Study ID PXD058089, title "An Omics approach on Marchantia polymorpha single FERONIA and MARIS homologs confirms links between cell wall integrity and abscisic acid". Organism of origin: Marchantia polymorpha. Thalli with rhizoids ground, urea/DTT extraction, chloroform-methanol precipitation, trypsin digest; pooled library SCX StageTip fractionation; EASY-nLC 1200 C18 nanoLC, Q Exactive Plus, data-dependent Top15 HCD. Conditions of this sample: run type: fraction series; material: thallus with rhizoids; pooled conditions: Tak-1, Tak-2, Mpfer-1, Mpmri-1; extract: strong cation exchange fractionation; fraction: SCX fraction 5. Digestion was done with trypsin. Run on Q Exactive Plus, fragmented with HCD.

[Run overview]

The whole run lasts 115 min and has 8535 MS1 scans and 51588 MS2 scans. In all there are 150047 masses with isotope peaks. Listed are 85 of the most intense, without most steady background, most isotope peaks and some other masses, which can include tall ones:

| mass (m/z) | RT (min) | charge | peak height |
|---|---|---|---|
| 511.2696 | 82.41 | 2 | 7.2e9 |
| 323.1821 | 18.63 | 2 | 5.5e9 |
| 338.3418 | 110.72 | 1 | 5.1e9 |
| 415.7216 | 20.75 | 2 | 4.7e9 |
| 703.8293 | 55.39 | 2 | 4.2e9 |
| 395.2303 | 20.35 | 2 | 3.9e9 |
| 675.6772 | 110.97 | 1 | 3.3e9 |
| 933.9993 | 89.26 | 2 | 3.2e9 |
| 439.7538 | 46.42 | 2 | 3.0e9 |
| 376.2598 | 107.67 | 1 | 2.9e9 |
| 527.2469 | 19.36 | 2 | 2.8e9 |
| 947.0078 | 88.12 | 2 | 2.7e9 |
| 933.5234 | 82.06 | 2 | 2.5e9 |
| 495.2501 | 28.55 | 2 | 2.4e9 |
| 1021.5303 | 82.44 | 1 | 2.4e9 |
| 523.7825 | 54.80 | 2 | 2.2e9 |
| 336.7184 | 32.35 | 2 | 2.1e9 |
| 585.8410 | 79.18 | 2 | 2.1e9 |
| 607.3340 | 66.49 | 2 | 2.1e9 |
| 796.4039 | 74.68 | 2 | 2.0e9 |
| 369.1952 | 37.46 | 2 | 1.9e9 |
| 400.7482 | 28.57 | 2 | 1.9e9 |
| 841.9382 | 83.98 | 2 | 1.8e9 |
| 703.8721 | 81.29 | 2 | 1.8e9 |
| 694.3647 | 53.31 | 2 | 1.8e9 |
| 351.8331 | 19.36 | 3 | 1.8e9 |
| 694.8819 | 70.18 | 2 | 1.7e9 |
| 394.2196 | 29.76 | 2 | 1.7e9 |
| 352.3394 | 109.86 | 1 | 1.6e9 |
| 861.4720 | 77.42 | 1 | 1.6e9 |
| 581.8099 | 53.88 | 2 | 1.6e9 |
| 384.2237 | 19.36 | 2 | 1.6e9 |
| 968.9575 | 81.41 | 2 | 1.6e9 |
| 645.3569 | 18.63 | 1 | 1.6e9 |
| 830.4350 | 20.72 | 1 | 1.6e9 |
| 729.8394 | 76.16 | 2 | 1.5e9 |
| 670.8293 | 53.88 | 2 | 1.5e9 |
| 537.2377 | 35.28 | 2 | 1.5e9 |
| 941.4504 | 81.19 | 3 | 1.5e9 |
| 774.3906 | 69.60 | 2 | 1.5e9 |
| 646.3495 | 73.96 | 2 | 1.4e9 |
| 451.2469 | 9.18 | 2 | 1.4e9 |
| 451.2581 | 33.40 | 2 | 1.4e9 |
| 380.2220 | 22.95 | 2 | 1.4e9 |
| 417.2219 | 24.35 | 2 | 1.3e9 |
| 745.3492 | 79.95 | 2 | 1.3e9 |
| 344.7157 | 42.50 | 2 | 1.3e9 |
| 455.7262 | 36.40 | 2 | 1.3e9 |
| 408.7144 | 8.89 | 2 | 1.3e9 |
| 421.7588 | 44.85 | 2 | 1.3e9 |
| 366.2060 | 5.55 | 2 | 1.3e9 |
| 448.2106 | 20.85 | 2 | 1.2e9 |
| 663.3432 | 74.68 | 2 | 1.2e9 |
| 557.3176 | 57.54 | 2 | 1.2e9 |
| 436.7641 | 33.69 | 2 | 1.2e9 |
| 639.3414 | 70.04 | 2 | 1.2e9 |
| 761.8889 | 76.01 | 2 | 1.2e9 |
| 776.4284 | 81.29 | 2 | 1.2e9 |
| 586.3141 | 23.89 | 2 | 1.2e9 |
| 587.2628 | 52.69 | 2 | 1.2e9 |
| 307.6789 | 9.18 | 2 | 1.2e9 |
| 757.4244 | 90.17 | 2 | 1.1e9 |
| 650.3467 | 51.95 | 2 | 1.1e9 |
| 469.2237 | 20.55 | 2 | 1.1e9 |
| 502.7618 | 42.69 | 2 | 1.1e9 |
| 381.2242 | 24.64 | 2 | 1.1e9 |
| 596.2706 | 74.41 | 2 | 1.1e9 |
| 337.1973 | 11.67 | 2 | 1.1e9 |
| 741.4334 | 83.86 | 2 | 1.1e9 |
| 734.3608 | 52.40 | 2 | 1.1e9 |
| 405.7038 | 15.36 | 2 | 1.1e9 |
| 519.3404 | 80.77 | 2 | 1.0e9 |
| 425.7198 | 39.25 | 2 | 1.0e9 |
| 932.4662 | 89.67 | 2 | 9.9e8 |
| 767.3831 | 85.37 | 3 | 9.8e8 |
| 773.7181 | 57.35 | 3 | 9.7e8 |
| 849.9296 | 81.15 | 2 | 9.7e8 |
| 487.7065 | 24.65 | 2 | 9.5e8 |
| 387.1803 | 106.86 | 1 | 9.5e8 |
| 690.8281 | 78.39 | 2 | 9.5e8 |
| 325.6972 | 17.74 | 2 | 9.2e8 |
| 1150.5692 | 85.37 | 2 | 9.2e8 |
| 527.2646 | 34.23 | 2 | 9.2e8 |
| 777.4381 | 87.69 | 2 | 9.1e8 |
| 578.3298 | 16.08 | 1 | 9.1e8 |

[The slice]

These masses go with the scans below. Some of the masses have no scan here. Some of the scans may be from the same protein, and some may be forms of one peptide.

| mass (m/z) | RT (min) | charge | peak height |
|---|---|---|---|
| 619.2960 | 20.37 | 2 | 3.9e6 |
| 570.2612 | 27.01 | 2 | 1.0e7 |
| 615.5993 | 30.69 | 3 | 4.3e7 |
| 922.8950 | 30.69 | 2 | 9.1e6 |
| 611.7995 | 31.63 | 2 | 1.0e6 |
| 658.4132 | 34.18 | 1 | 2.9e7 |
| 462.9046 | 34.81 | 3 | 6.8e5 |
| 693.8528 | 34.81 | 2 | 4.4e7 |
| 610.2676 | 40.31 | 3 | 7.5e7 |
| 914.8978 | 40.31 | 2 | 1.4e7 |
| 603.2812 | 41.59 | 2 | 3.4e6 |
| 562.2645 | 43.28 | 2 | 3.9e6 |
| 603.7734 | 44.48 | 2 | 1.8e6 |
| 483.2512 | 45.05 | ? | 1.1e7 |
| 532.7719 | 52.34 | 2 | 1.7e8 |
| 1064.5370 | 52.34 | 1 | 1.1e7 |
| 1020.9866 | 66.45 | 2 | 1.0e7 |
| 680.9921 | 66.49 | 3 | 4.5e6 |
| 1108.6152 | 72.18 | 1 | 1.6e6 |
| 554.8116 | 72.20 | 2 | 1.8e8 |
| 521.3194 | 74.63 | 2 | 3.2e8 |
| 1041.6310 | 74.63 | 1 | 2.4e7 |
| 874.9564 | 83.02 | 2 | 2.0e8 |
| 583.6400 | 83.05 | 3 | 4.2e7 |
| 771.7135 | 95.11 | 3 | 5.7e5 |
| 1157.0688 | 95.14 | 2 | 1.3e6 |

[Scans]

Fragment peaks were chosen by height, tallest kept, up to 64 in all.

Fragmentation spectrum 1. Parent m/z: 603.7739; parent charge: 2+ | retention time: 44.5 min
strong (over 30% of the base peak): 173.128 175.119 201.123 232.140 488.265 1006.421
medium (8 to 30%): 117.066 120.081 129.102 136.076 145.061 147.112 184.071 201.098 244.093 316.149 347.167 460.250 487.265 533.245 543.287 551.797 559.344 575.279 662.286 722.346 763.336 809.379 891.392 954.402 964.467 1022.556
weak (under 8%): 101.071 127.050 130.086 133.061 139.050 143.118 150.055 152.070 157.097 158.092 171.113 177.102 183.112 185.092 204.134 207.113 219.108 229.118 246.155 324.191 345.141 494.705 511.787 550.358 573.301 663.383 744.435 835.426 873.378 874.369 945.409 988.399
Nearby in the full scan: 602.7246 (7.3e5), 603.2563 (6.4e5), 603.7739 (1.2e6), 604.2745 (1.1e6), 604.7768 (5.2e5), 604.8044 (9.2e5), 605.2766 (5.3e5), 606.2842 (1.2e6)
Matched peaks:
  175.12 y1
  232.14 y2
  347.17 y3
  533.25 y4
  662.29 y5
  763.34 y6
  891.39 y7
  1006.42 y8
  201.12 b2
  316.15 b3
  158.09 y1-NH3
  873.38 y7-H2O
  874.37 y7-NH3
  494.71 y8-H2O²⁺
  183.11 b2-H2O
  173.13 a2
  229.12 internal LD
  244.09 internal DQ
  345.14 internal DQT
  101.07 Q immonium
Proposed sequence: SLDQTEWN[Deamidated]GR
ID confidence: high, 99%

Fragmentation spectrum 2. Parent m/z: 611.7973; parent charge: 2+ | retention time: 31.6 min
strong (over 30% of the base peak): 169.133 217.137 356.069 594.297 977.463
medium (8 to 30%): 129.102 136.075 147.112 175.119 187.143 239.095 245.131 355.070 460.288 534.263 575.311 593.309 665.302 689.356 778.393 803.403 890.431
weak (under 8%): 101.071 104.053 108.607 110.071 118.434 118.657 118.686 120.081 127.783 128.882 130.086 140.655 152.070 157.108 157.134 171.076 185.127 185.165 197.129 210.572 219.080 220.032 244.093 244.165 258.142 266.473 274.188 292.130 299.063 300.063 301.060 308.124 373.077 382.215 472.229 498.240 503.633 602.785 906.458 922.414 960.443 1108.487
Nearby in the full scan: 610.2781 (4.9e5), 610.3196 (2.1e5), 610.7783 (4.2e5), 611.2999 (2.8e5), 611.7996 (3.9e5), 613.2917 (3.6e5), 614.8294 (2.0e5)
Matched peaks:
  175.12 y1
  274.19 y2
  460.29 y4
  575.31 y5
  689.36 y6
  803.40 y7
  890.43 y8
  977.46 y9
  1108.49 y10
  245.13 b2
  157.11 y1-H2O
  960.44 y9-NH3
  217.14 a2
  602.79 precursor-NH3²⁺
  219.08 internal MS
  104.05 M immonium
Proposed sequence: LMSSNNDSVVR as its M+1 isotope
ID confidence: high, 99%

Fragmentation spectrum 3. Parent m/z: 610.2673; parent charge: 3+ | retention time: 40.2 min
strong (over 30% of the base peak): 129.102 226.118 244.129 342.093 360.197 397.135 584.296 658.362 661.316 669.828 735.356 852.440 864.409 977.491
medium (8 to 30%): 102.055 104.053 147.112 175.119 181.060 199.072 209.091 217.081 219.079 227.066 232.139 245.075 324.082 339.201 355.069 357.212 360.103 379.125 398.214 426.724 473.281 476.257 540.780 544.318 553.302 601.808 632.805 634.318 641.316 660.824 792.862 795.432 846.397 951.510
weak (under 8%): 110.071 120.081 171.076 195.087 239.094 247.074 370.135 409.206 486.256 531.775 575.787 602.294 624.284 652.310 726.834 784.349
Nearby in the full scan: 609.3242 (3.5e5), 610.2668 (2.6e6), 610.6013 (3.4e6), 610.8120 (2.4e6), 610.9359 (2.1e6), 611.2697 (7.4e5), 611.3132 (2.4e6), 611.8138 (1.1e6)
Matched peaks:
  175.12 y1
  232.14 y2
  360.20 y4
  473.28 y5
  544.32 y6
  658.36 y7
  398.21 y8²⁺
  852.44 y9
  426.72 y9²⁺
  951.51 y10
  476.26 y10²⁺
  540.78 y11²⁺
  584.30 y12²⁺
  641.32 y13²⁺
  669.83 y14²⁺
  792.86 y16²⁺
  245.08 b2
  360.10 b3
  531.78 y11-H2O²⁺
  575.79 y12-NH3²⁺
  632.81 y13-NH3²⁺
  660.82 y14-H2O²⁺
  661.32 y14-NH3²⁺
  726.83 y15-NH3²⁺
  784.35 y16-NH3²⁺
  227.07 b2-H2O
  342.09 b3-H2O
  102.06 a1
  217.08 a2
  195.09 internal GH
  219.08 internal DM-CO
  247.07 internal DM
  104.05 M immonium
  110.07 H immonium
Proposed sequence: EDDMGNSEVGHNALGAGR
ID confidence: high, 99%
Probable second peptide in the scan: DKIETPDQFK/2 at m/z 610.81, with y1 147.11, b2 244.13, b3 357.21, b4 486.26, y5 634.32, y7 864.41, y8 977.49

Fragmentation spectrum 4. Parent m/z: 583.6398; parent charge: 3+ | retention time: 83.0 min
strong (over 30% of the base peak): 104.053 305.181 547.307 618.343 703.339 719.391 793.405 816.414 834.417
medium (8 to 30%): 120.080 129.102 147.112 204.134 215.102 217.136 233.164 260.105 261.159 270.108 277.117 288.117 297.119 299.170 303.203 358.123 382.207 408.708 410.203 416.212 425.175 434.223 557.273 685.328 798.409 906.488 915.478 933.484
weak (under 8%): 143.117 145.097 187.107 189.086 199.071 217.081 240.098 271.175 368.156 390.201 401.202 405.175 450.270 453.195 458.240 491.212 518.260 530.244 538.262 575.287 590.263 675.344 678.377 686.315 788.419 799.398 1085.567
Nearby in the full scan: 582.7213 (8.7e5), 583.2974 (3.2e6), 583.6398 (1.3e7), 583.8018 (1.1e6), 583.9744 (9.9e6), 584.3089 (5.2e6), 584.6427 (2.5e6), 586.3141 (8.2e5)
Matched peaks:
  147.11 y1
  204.13 y2
  305.18 y3
  434.22 y4
  547.31 y5
  618.34 y6
  719.39 y7
  834.42 y8
  933.48 y9
  261.16 b2
  390.20 b3
  518.26 b4
  703.34 b7
  816.41 b8
  129.10 y1-H2O
  187.11 y2-NH3
  416.21 y4-H2O
  408.71 y8-H2O²⁺
  458.24 y9-H2O²⁺
  557.27 b5-H2O
  685.33 b7-H2O
  686.32 b7-NH3
  798.41 b8-H2O
  799.40 b8-NH3
  233.16 a2
  675.34 a7
  189.09 internal DT-CO
  199.07 internal DT-H2O
  215.10 internal VD
  217.08 internal DT
  270.11 internal DTA-H2O
  277.12 internal FE
  288.12 internal DTA
  299.17 internal GAGL
  401.20 internal DTAL
  405.18 internal FEQ
  120.08 F immonium
Proposed sequence: IFEQGAGLVDTALETGK
ID confidence: high, 99%

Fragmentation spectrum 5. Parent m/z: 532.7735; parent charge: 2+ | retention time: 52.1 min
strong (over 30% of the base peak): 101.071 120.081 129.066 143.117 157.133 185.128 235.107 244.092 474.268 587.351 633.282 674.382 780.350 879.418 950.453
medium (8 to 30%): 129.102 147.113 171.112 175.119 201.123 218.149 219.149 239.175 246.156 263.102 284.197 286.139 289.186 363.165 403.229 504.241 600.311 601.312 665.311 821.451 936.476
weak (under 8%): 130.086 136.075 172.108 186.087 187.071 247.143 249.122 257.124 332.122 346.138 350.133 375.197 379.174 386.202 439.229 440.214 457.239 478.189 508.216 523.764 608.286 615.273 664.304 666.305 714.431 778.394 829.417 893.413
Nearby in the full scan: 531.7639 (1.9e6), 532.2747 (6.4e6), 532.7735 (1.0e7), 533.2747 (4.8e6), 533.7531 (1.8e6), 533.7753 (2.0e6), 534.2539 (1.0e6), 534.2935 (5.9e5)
Matched peaks:
  147.11 y1
  218.15 y2
  289.19 y3
  403.23 y4
  474.27 y5
  587.35 y6
  674.38 y7
  821.45 y8
  936.48 y9
  129.07 b2
  244.09 b3
  478.19 b5
  129.10 y1-H2O
  130.09 y1-NH3
  201.12 y2-NH3
  386.20 y4-NH3
  457.24 y5-NH3
  101.07 a2
  523.76 precursor-H2O²⁺
  257.12 internal ANA
  332.12 internal DFS-H2O
  350.13 internal DFS
  120.08 F immonium
Proposed sequence: GADFSLANAAK
ID confidence: high, 99%

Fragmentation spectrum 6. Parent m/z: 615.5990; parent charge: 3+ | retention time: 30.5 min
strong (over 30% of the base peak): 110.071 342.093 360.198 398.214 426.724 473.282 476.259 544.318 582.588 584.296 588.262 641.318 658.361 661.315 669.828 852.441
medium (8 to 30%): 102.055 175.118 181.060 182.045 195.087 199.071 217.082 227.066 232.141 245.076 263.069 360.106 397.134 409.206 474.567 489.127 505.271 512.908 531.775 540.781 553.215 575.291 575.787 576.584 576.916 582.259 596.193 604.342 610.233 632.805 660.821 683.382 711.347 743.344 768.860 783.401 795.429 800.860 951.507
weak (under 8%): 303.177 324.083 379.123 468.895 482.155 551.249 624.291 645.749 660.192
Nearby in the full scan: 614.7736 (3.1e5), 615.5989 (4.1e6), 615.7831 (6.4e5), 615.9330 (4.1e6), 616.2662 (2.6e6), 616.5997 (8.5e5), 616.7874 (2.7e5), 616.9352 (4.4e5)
Against scan 3, this peptide measures about 16.00 Da heavier. The peaks in common include scan 3's y9, y9²⁺, y10, y10²⁺, y11²⁺, y12²⁺, y13²⁺ and y14²⁺. Shifted by that mass, divided by the ion's charge: scan 3's y16²⁺ to 800.86.
Matched peaks:
  175.12 y1
  232.14 y2
  303.18 y3
  360.20 y4
  473.28 y5
  544.32 y6
  658.36 y7
  398.21 y8²⁺
  852.44 y9
  426.72 y9²⁺
  951.51 y10
  476.26 y10²⁺
  540.78 y11²⁺
  584.30 y12²⁺
  641.32 y13²⁺
  669.83 y14²⁺
  743.34 y15²⁺
  800.86 y16²⁺
  245.08 b2
  360.11 b3
  531.78 y11-H2O²⁺
  575.29 y12-H2O²⁺
  575.79 y12-NH3²⁺
  632.81 y13-NH3²⁺
  660.82 y14-H2O²⁺
  661.32 y14-NH3²⁺
  711.35 y15-CH4SO²⁺
  768.86 y16-CH4SO²⁺
  227.07 b2-H2O
  342.09 b3-H2O
  489.13 b4-H2O
  660.19 b6-H2O
  102.06 a1
  217.08 a2
  195.09 internal GH
  263.07 internal DM[Oxidation]
  110.07 H immonium
Proposed sequence: EDDM[Oxidation]GNSEVGHNALGAGR
ID confidence: high, 99%

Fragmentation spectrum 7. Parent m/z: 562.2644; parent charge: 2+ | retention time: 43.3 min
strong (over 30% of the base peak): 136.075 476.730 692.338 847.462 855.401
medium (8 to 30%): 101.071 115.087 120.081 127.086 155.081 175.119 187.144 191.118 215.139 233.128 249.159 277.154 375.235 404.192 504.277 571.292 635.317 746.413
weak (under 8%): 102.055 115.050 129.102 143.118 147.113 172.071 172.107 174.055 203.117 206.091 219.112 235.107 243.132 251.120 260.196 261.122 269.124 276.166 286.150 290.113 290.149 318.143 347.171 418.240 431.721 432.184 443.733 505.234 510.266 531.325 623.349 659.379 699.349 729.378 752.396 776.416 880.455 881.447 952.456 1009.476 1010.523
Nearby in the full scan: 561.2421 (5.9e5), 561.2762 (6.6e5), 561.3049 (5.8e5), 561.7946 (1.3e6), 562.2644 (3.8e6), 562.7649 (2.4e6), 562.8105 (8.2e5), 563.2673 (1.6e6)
Matched peaks:
  175.12 y1
  276.17 y2
  375.24 y3
  504.28 y4
  635.32 y5
  692.34 y6
  855.40 y7
  952.46 y8
  476.73 y8²⁺
  1009.48 y9
  115.05 b2
  172.07 b3
  269.12 b4
  432.18 b5
  404.19 a5
  127.09 internal GP-CO
  155.08 internal GP
  233.13 internal PY-CO
  261.12 internal PY
  318.14 internal GPY
  102.06 E immonium
  136.08 Y immonium
Proposed sequence: GGGPYGMEVTR
ID confidence: high, 99%

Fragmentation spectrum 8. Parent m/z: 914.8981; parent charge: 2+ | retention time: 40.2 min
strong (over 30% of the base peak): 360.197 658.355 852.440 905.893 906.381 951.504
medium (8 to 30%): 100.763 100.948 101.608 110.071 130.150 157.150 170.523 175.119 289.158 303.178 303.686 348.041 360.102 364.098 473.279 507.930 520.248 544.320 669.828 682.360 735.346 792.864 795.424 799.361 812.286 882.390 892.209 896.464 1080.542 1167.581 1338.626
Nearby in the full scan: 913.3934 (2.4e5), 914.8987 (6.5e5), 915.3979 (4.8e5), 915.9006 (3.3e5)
Same neutral mass as scan 3, at another charge and at about the same time. Shared peaks include that scan's y4, y5, y6, y7, y9, y10, y14²⁺ and y16²⁺.
Matched peaks:
  175.12 y1
  303.18 y3
  360.20 y4
  473.28 y5
  544.32 y6
  658.36 y7
  795.42 y8
  852.44 y9
  951.50 y10
  1080.54 y11
  1167.58 y12
  1338.63 y14
  669.83 y14²⁺
  735.35 y15²⁺
  792.86 y16²⁺
  360.10 b3
  905.89 precursor-H2O²⁺
  906.38 precursor-NH3²⁺
  110.07 H immonium
Proposed sequence: EDDMGNSEVGHNALGAGR
ID confidence: high, 99%

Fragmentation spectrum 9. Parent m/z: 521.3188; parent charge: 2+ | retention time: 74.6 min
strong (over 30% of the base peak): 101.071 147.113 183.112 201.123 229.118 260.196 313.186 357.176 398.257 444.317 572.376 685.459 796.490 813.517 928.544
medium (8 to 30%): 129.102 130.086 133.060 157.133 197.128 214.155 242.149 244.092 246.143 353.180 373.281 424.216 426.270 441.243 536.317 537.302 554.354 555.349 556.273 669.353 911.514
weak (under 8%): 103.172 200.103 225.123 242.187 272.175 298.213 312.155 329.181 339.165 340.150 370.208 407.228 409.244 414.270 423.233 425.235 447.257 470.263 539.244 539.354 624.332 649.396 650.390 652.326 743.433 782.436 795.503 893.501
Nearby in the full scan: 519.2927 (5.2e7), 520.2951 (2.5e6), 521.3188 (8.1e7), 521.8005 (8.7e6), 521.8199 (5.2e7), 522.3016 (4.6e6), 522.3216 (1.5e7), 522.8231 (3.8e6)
Matched peaks:
  147.11 y1
  260.20 y2
  373.28 y3
  444.32 y4
  572.38 y5
  685.46 y6
  813.52 y7
  928.54 y8
  229.12 b2
  357.18 b3
  470.26 b4
  669.35 b6
  782.44 b7
  129.10 y1-H2O
  130.09 y1-NH3
  242.19 y2-H2O
  555.35 y5-NH3
  796.49 y7-NH3
  911.51 y8-NH3
  339.17 b3-H2O
  340.15 b3-NH3
  652.33 b6-NH3
  201.12 a2
  329.18 a3
  200.10 internal QA
  214.16 internal QL-CO
  242.15 internal QL
  244.09 internal DQ
  298.21 internal ALI
  313.19 internal LQA
  370.21 internal QLQ
  426.27 internal LQAL
  441.24 internal QLQA
  101.07 Q immonium
Proposed sequence: LDQLQALIK
ID confidence: high, 99%

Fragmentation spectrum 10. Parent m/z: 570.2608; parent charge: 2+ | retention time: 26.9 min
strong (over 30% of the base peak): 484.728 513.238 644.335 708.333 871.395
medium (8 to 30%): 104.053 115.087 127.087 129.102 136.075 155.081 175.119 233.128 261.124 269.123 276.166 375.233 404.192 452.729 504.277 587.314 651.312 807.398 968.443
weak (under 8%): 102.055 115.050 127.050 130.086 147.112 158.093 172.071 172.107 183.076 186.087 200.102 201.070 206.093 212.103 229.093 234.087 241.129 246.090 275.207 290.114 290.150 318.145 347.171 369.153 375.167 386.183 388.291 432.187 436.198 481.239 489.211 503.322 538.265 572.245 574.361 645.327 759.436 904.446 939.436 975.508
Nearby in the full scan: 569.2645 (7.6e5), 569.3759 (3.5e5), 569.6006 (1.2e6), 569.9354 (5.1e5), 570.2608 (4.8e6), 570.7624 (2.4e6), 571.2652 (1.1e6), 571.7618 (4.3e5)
Against scan 7, the neutral mass is about 15.99 Da heavier. Shared peaks include that scan's b2, b3, b4, b5, y1, y2, y3 and y4. Shifted by that mass, divided by the ion's charge: scan 7's y5 to 651.31, y6 to 708.33, y7 to 871.40, y8 to 968.44, y8²⁺ to 484.73.
Matched peaks:
  175.12 y1
  276.17 y2
  375.23 y3
  504.28 y4
  651.31 y5
  708.33 y6
  871.40 y7
  436.20 y7²⁺
  968.44 y8
  484.73 y8²⁺
  513.24 y9²⁺
  115.05 b2
  172.07 b3
  269.12 b4
  432.19 b5
  489.21 b6
  158.09 y1-NH3
  587.31 y5-CH4SO
  644.34 y6-CH4SO
  807.40 y7-CH4SO
  904.45 y8-CH4SO
  452.73 y8-CH4SO²⁺
  481.24 y9-CH4SO²⁺
  572.25 b7-CH4SO
  241.13 a4
  404.19 a5
  538.27 precursor-CH4SO²⁺
  127.09 internal GP-CO
  155.08 internal GP
  212.10 internal GGP
  233.13 internal PY-CO
  261.12 internal PY
  318.15 internal GPY
  375.17 internal GGPY
  102.06 E immonium
  104.05 M immonium
  136.08 Y immonium
Proposed sequence: GGGPYGM[Oxidation]EVTR
ID confidence: high, 99%

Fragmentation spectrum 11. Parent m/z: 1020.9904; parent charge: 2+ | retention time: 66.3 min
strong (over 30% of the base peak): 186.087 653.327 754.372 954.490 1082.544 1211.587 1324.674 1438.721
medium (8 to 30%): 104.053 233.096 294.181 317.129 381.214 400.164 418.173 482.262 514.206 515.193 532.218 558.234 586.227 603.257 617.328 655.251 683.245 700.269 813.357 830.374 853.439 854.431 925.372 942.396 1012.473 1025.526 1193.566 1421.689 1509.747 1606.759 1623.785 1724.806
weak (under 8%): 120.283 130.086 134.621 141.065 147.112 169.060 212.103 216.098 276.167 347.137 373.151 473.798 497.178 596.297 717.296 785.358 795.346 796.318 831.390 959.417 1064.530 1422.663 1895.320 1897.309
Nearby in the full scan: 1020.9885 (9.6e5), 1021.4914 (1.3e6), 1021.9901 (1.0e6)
Matched peaks:
  147.11 y1
  294.18 y2
  381.21 y3
  482.26 y4
  596.30 y5
  653.33 y6
  754.37 y7
  853.44 y8
  954.49 y9
  1025.53 y10
  1082.54 y11
  1211.59 y12
  1324.67 y13
  1438.72 y14
  1509.75 y15
  1623.79 y16
  186.09 b2
  317.13 b3
  418.17 b4
  532.22 b5
  603.26 b6
  717.30 b7
  830.37 b8
  959.42 b9
  130.09 y1-NH3
  1064.53 y11-H2O
  1193.57 y12-H2O
  1421.69 y14-NH3
  1606.76 y16-NH3
  169.06 b2-NH3
  400.16 b4-H2O
  514.21 b5-H2O
  515.19 b5-NH3
  586.23 b6-NH3
  700.27 b7-NH3
  813.36 b8-NH3
  942.40 b9-NH3
  1012.47 precursor-NH3²⁺
  216.10 internal TN
  233.10 internal MT
  347.14 internal NMT
  104.05 M immonium
Proposed sequence: ANMTNANLEGATVTGNTSFK
ID confidence: high, 99%

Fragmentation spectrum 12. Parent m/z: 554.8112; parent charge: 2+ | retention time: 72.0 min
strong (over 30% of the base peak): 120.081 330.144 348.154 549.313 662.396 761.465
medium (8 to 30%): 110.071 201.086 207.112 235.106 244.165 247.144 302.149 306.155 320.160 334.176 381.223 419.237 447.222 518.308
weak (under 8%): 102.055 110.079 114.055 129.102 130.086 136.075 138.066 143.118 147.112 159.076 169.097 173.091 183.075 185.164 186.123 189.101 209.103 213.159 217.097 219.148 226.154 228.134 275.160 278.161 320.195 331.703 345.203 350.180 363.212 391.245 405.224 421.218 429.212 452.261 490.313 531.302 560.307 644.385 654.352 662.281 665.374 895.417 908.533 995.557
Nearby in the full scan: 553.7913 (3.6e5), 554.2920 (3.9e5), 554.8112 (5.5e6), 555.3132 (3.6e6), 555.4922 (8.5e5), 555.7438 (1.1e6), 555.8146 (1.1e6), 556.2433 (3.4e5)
Matched peaks:
  147.11 y1
  244.17 y2
  381.22 y3
  452.26 y4
  549.31 y5
  275.16 y5²⁺
  662.40 y6
  331.70 y6²⁺
  761.47 y7
  908.53 y8
  995.56 y9
  114.06 b1
  201.09 b2
  348.15 b3
  447.22 b4
  560.31 b5
  129.10 y1-H2O
  130.09 y1-NH3
  226.15 y2-H2O
  363.21 y3-H2O
  183.08 b2-H2O
  330.14 b3-H2O
  429.21 b4-H2O
  173.09 a2
  320.16 a3
  169.10 internal PA
  185.16 internal VL-CO
  207.11 internal SF-CO
  209.10 internal AH
  213.16 internal VL
  217.10 internal SF-H2O
  219.15 internal FV-CO
  235.11 internal SF
  247.14 internal FV
  306.16 internal PAH
  334.18 internal SFV
  419.24 internal LPAH
  110.07 H immonium
  120.08 F immonium
Proposed sequence: [Acetyl]-ASFVLPAHPK
ID confidence: high, 99%

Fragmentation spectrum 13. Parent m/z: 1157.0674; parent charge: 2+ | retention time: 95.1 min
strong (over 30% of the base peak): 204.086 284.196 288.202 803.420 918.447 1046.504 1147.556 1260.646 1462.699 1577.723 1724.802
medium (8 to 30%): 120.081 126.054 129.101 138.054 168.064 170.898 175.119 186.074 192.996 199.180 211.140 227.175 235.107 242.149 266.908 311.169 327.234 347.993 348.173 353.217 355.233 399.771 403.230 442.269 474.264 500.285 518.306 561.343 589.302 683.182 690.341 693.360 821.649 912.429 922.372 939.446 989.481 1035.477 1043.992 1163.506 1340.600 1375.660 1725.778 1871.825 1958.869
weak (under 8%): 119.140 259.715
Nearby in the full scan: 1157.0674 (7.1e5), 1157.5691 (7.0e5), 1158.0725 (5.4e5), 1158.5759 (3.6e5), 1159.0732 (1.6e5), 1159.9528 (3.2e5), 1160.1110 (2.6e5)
Matched peaks:
  175.12 y1
  288.20 y2
  403.23 y3
  474.26 y4
  589.30 y5
  690.34 y6
  803.42 y7
  918.45 y8
  989.48 y9
  1046.50 y10
  1147.56 y11
  1260.65 y12
  1375.66 y13
  1462.70 y14
  1577.72 y15
  1724.80 y16
  1958.87 y18
  1043.99 y20²⁺
  227.18 b2
  284.20 b3
  355.23 b4
  442.27 b5
  1035.48 b10-H2O
  199.18 a2
  235.11 internal SF
  242.15 internal LGA
  120.08 F immonium
Proposed sequence: LLGASFFDSDLTGADLTDADLR
ID confidence: high, 99%

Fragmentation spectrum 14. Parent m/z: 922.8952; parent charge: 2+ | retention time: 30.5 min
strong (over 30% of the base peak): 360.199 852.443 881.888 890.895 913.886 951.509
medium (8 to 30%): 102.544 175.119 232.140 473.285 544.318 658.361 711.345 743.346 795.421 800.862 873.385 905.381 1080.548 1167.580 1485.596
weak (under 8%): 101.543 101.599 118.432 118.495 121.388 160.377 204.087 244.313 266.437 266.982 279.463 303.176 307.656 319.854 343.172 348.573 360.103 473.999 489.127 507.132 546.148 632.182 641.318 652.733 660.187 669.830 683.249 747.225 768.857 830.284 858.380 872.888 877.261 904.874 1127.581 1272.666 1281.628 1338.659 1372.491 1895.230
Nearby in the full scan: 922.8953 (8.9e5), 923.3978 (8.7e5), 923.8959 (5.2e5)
Same neutral mass as scan 6, at another charge and at about the same time. Shared peaks include that scan's y6, y7, y9, y10, y13²⁺, y14²⁺, y15²⁺ and y16²⁺.
Matched peaks:
  175.12 y1
  232.14 y2
  303.18 y3
  360.20 y4
  473.29 y5
  544.32 y6
  658.36 y7
  795.42 y8
  852.44 y9
  951.51 y10
  1080.55 y11
  1167.58 y12
  1281.63 y13
  641.32 y13²⁺
  1338.66 y14
  669.83 y14²⁺
  743.35 y15²⁺
  800.86 y16²⁺
  858.38 y17²⁺
  360.10 b3
  507.13 b4
  1372.49 b13
  1485.60 b14
  343.17 y4-NH3
  711.35 y15-CH4SO²⁺
  768.86 y16-CH4SO²⁺
  489.13 b4-H2O
  546.15 b5-H2O
  660.19 b6-H2O
  747.23 b7-H2O
  830.28 b8-CH4SO
  877.26 b8-NH3
  890.90 precursor-CH4SO²⁺
  913.89 precursor-H2O²⁺
Proposed sequence: EDDM[Oxidation]GNSEVGHNALGAGR
ID confidence: high, 99%

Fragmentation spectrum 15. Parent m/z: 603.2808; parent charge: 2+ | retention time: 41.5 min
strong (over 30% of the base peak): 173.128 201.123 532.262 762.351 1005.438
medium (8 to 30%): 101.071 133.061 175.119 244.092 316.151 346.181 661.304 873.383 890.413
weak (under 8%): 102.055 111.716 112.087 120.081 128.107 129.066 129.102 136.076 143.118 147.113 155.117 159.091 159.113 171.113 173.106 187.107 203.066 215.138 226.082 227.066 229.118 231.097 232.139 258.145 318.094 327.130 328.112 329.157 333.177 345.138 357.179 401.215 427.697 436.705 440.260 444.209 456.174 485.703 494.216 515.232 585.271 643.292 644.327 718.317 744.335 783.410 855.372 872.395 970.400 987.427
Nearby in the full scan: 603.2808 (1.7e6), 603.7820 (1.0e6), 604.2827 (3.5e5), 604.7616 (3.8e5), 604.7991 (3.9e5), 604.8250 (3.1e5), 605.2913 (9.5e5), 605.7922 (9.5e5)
Compared with scan 1, this peptide measures about 0.99 Da lighter. Recurring here: scan 1's b2, b3, y1 and y2. Shifted by that mass: that scan's y3 to 346.18, y4 to 532.26, y5 to 661.30, y6 to 762.35, y7 to 890.41.
Matched peaks:
  175.12 y1
  232.14 y2
  346.18 y3
  532.26 y4
  661.30 y5
  762.35 y6
  890.41 y7
  1005.44 y8
  201.12 b2
  316.15 b3
  444.21 b4
  329.16 y3-NH3
  515.23 y4-NH3
  643.29 y5-H2O
  744.34 y6-H2O
  872.40 y7-H2O
  873.38 y7-NH3
  436.71 y7-H2O²⁺
  987.43 y8-H2O
  494.22 y8-H2O²⁺
  173.13 a2
  229.12 internal LD
  231.10 internal TE
  244.09 internal DQ
  327.13 internal DQT-H2O
  345.14 internal DQT
  357.18 internal LDQ
  101.07 Q immonium
  102.06 E immonium
  112.09 R-NH3 immonium
  159.09 W immonium
Proposed sequence: SLDQTEWNGR
ID confidence: high, 99%

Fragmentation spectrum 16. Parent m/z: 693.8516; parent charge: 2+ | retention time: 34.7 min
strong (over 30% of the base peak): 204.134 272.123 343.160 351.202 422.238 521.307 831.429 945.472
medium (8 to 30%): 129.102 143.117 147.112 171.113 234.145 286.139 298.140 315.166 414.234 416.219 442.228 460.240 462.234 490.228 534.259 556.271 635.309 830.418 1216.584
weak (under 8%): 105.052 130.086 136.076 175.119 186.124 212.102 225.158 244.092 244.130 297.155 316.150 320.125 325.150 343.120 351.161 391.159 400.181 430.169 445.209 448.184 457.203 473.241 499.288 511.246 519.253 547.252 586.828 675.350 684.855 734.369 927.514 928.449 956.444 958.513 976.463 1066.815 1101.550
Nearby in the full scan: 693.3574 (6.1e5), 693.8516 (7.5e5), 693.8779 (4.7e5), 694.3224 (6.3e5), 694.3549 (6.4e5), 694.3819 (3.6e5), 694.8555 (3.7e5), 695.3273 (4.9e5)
Matched peaks:
  175.12 y1
  534.26 y5
  635.31 y6
  831.43 y8
  416.22 y8²⁺
  945.47 y9
  473.24 y9²⁺
  1216.58 y12
  171.11 b2
  286.14 b3
  343.16 b4
  442.23 b5
  556.27 b6
  928.45 y9-NH3
  325.15 b4-H2O
  143.12 a2
  315.17 a4
  414.23 a5
  212.10 internal NP
  244.09 internal ADG
  272.12 internal DGV
Proposed sequence: VADGVNPVTGNSTR
ID confidence: high, 99%

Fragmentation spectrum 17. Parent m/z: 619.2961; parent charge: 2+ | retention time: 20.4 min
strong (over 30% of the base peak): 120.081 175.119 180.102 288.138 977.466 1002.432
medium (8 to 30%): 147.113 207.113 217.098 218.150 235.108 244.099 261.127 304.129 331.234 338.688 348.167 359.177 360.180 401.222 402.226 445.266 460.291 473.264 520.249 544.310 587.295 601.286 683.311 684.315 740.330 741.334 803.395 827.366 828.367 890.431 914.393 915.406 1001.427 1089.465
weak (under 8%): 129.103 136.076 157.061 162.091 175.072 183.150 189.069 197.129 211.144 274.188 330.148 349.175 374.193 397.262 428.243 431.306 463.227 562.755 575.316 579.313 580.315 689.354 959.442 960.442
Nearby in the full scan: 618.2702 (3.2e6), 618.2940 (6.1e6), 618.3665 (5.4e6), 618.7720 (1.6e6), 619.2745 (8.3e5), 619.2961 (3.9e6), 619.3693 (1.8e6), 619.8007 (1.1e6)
Matched peaks:
  175.12 y1
  274.19 y2
  460.29 y4
  575.32 y5
  689.35 y6
  803.40 y7
  890.43 y8
  977.47 y9
  562.76 y10²⁺
  261.13 b2
  960.44 y9-NH3
  197.13 b2-CH4SO
  330.15 b3-H2O
  587.30 precursor-CH4SO²⁺
Proposed sequence: LM[Oxidation]SSNNDSVVR
ID confidence: high, 99%
Probable second peptide in the scan: FSSSSGYGGGSSR/2 at m/z 618.27, with b2 235.11, y5 463.23, y6 520.25, y7 683.31, y8 740.33, y9 827.37, y10 914.39, y11 1001.43

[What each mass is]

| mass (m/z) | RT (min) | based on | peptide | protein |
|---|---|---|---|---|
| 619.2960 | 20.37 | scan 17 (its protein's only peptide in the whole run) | LM[Oxidation]SSNNDSVVR | Uncharacterized protein (A0A176VRS5) (rests on one peptide) |
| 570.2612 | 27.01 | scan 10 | GGGPYGM[Oxidation]EVTR | Uncharacterized protein (A0A176VJY3) |
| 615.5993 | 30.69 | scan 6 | EDDM[Oxidation]GNSEVGHNALGAGR | phosphoglycerate mutase (2,3-diphosphoglycerate-independent) (A0A176WRA1) |
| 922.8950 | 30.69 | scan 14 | EDDM[Oxidation]GNSEVGHNALGAGR | phosphoglycerate mutase (2,3-diphosphoglycerate-independent) (A0A176WRA1) |
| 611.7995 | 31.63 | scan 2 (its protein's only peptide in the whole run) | LMSSNNDSVVR as its M+1 isotope | Uncharacterized protein (A0A176VRS5) (rests on one peptide) |
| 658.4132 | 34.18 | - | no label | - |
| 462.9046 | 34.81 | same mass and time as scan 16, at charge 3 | VADGVNPVTGNSTR | Uncharacterized protein (A0A176VJY3) |
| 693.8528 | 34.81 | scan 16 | VADGVNPVTGNSTR | Uncharacterized protein (A0A176VJY3) |
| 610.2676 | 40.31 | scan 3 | EDDMGNSEVGHNALGAGR | phosphoglycerate mutase (2,3-diphosphoglycerate-independent) (A0A176WRA1) |
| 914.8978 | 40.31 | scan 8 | EDDMGNSEVGHNALGAGR | phosphoglycerate mutase (2,3-diphosphoglycerate-independent) (A0A176WRA1) |
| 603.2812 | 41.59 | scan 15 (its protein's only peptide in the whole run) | SLDQTEWNGR | RRM domain-containing protein (A0AAF6API9) (rests on one peptide) |
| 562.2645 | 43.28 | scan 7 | GGGPYGMEVTR | Uncharacterized protein (A0A176VJY3) |
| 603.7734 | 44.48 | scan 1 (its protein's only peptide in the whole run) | SLDQTEWN[Deamidated]GR | RRM domain-containing protein (A0AAF6API9) (rests on one peptide) |
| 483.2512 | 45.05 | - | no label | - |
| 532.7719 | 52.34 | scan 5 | GADFSLANAAK | Uncharacterized protein (A0A176VJY3) |
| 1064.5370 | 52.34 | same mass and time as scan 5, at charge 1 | GADFSLANAAK | Uncharacterized protein (A0A176VJY3) |
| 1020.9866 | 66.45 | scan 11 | ANMTNANLEGATVTGNTSFK | Uncharacterized protein (A0A176VJY3) |
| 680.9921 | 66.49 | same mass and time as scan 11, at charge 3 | ANMTNANLEGATVTGNTSFK | Uncharacterized protein (A0A176VJY3) |
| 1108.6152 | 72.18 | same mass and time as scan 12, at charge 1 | [Acetyl]-ASFVLPAHPK | phosphoglycerate mutase (2,3-diphosphoglycerate-independent) (A0A176WRA1) |
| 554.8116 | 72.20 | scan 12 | [Acetyl]-ASFVLPAHPK | phosphoglycerate mutase (2,3-diphosphoglycerate-independent) (A0A176WRA1) |
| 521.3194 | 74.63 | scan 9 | LDQLQALIK | phosphoglycerate mutase (2,3-diphosphoglycerate-independent) (A0A176WRA1) |
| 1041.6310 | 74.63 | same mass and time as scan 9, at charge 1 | LDQLQALIK | phosphoglycerate mutase (2,3-diphosphoglycerate-independent) (A0A176WRA1) |
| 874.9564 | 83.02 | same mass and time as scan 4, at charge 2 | IFEQGAGLVDTALETGK | phosphoglycerate mutase (2,3-diphosphoglycerate-independent) (A0A176WRA1) |
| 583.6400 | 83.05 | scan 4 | IFEQGAGLVDTALETGK | phosphoglycerate mutase (2,3-diphosphoglycerate-independent) (A0A176WRA1) |
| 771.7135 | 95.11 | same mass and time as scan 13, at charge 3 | LLGASFFDSDLTGADLTDADLR | Uncharacterized protein (A0A176VJY3) |
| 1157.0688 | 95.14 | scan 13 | LLGASFFDSDLTGADLTDADLR | Uncharacterized protein (A0A176VJY3) |

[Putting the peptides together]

- Scans 3, 4, 6, 8, 9, 12 and 14: 4 peptides of phosphoglycerate mutase (2,3-diphosphoglycerate-independent) (AXG93_2528s1830, A0A176WRA1). These scans cover residues 2-11, 71-105 and 139-147 of its 567 residues.
- Scans 5, 7, 10, 11, 13 and 16: 5 peptides of Uncharacterized protein (AXG93_517s1360, A0A176VJY3). These scans cover residues 105-115, 149-201 and 226-239 of its 246 residues.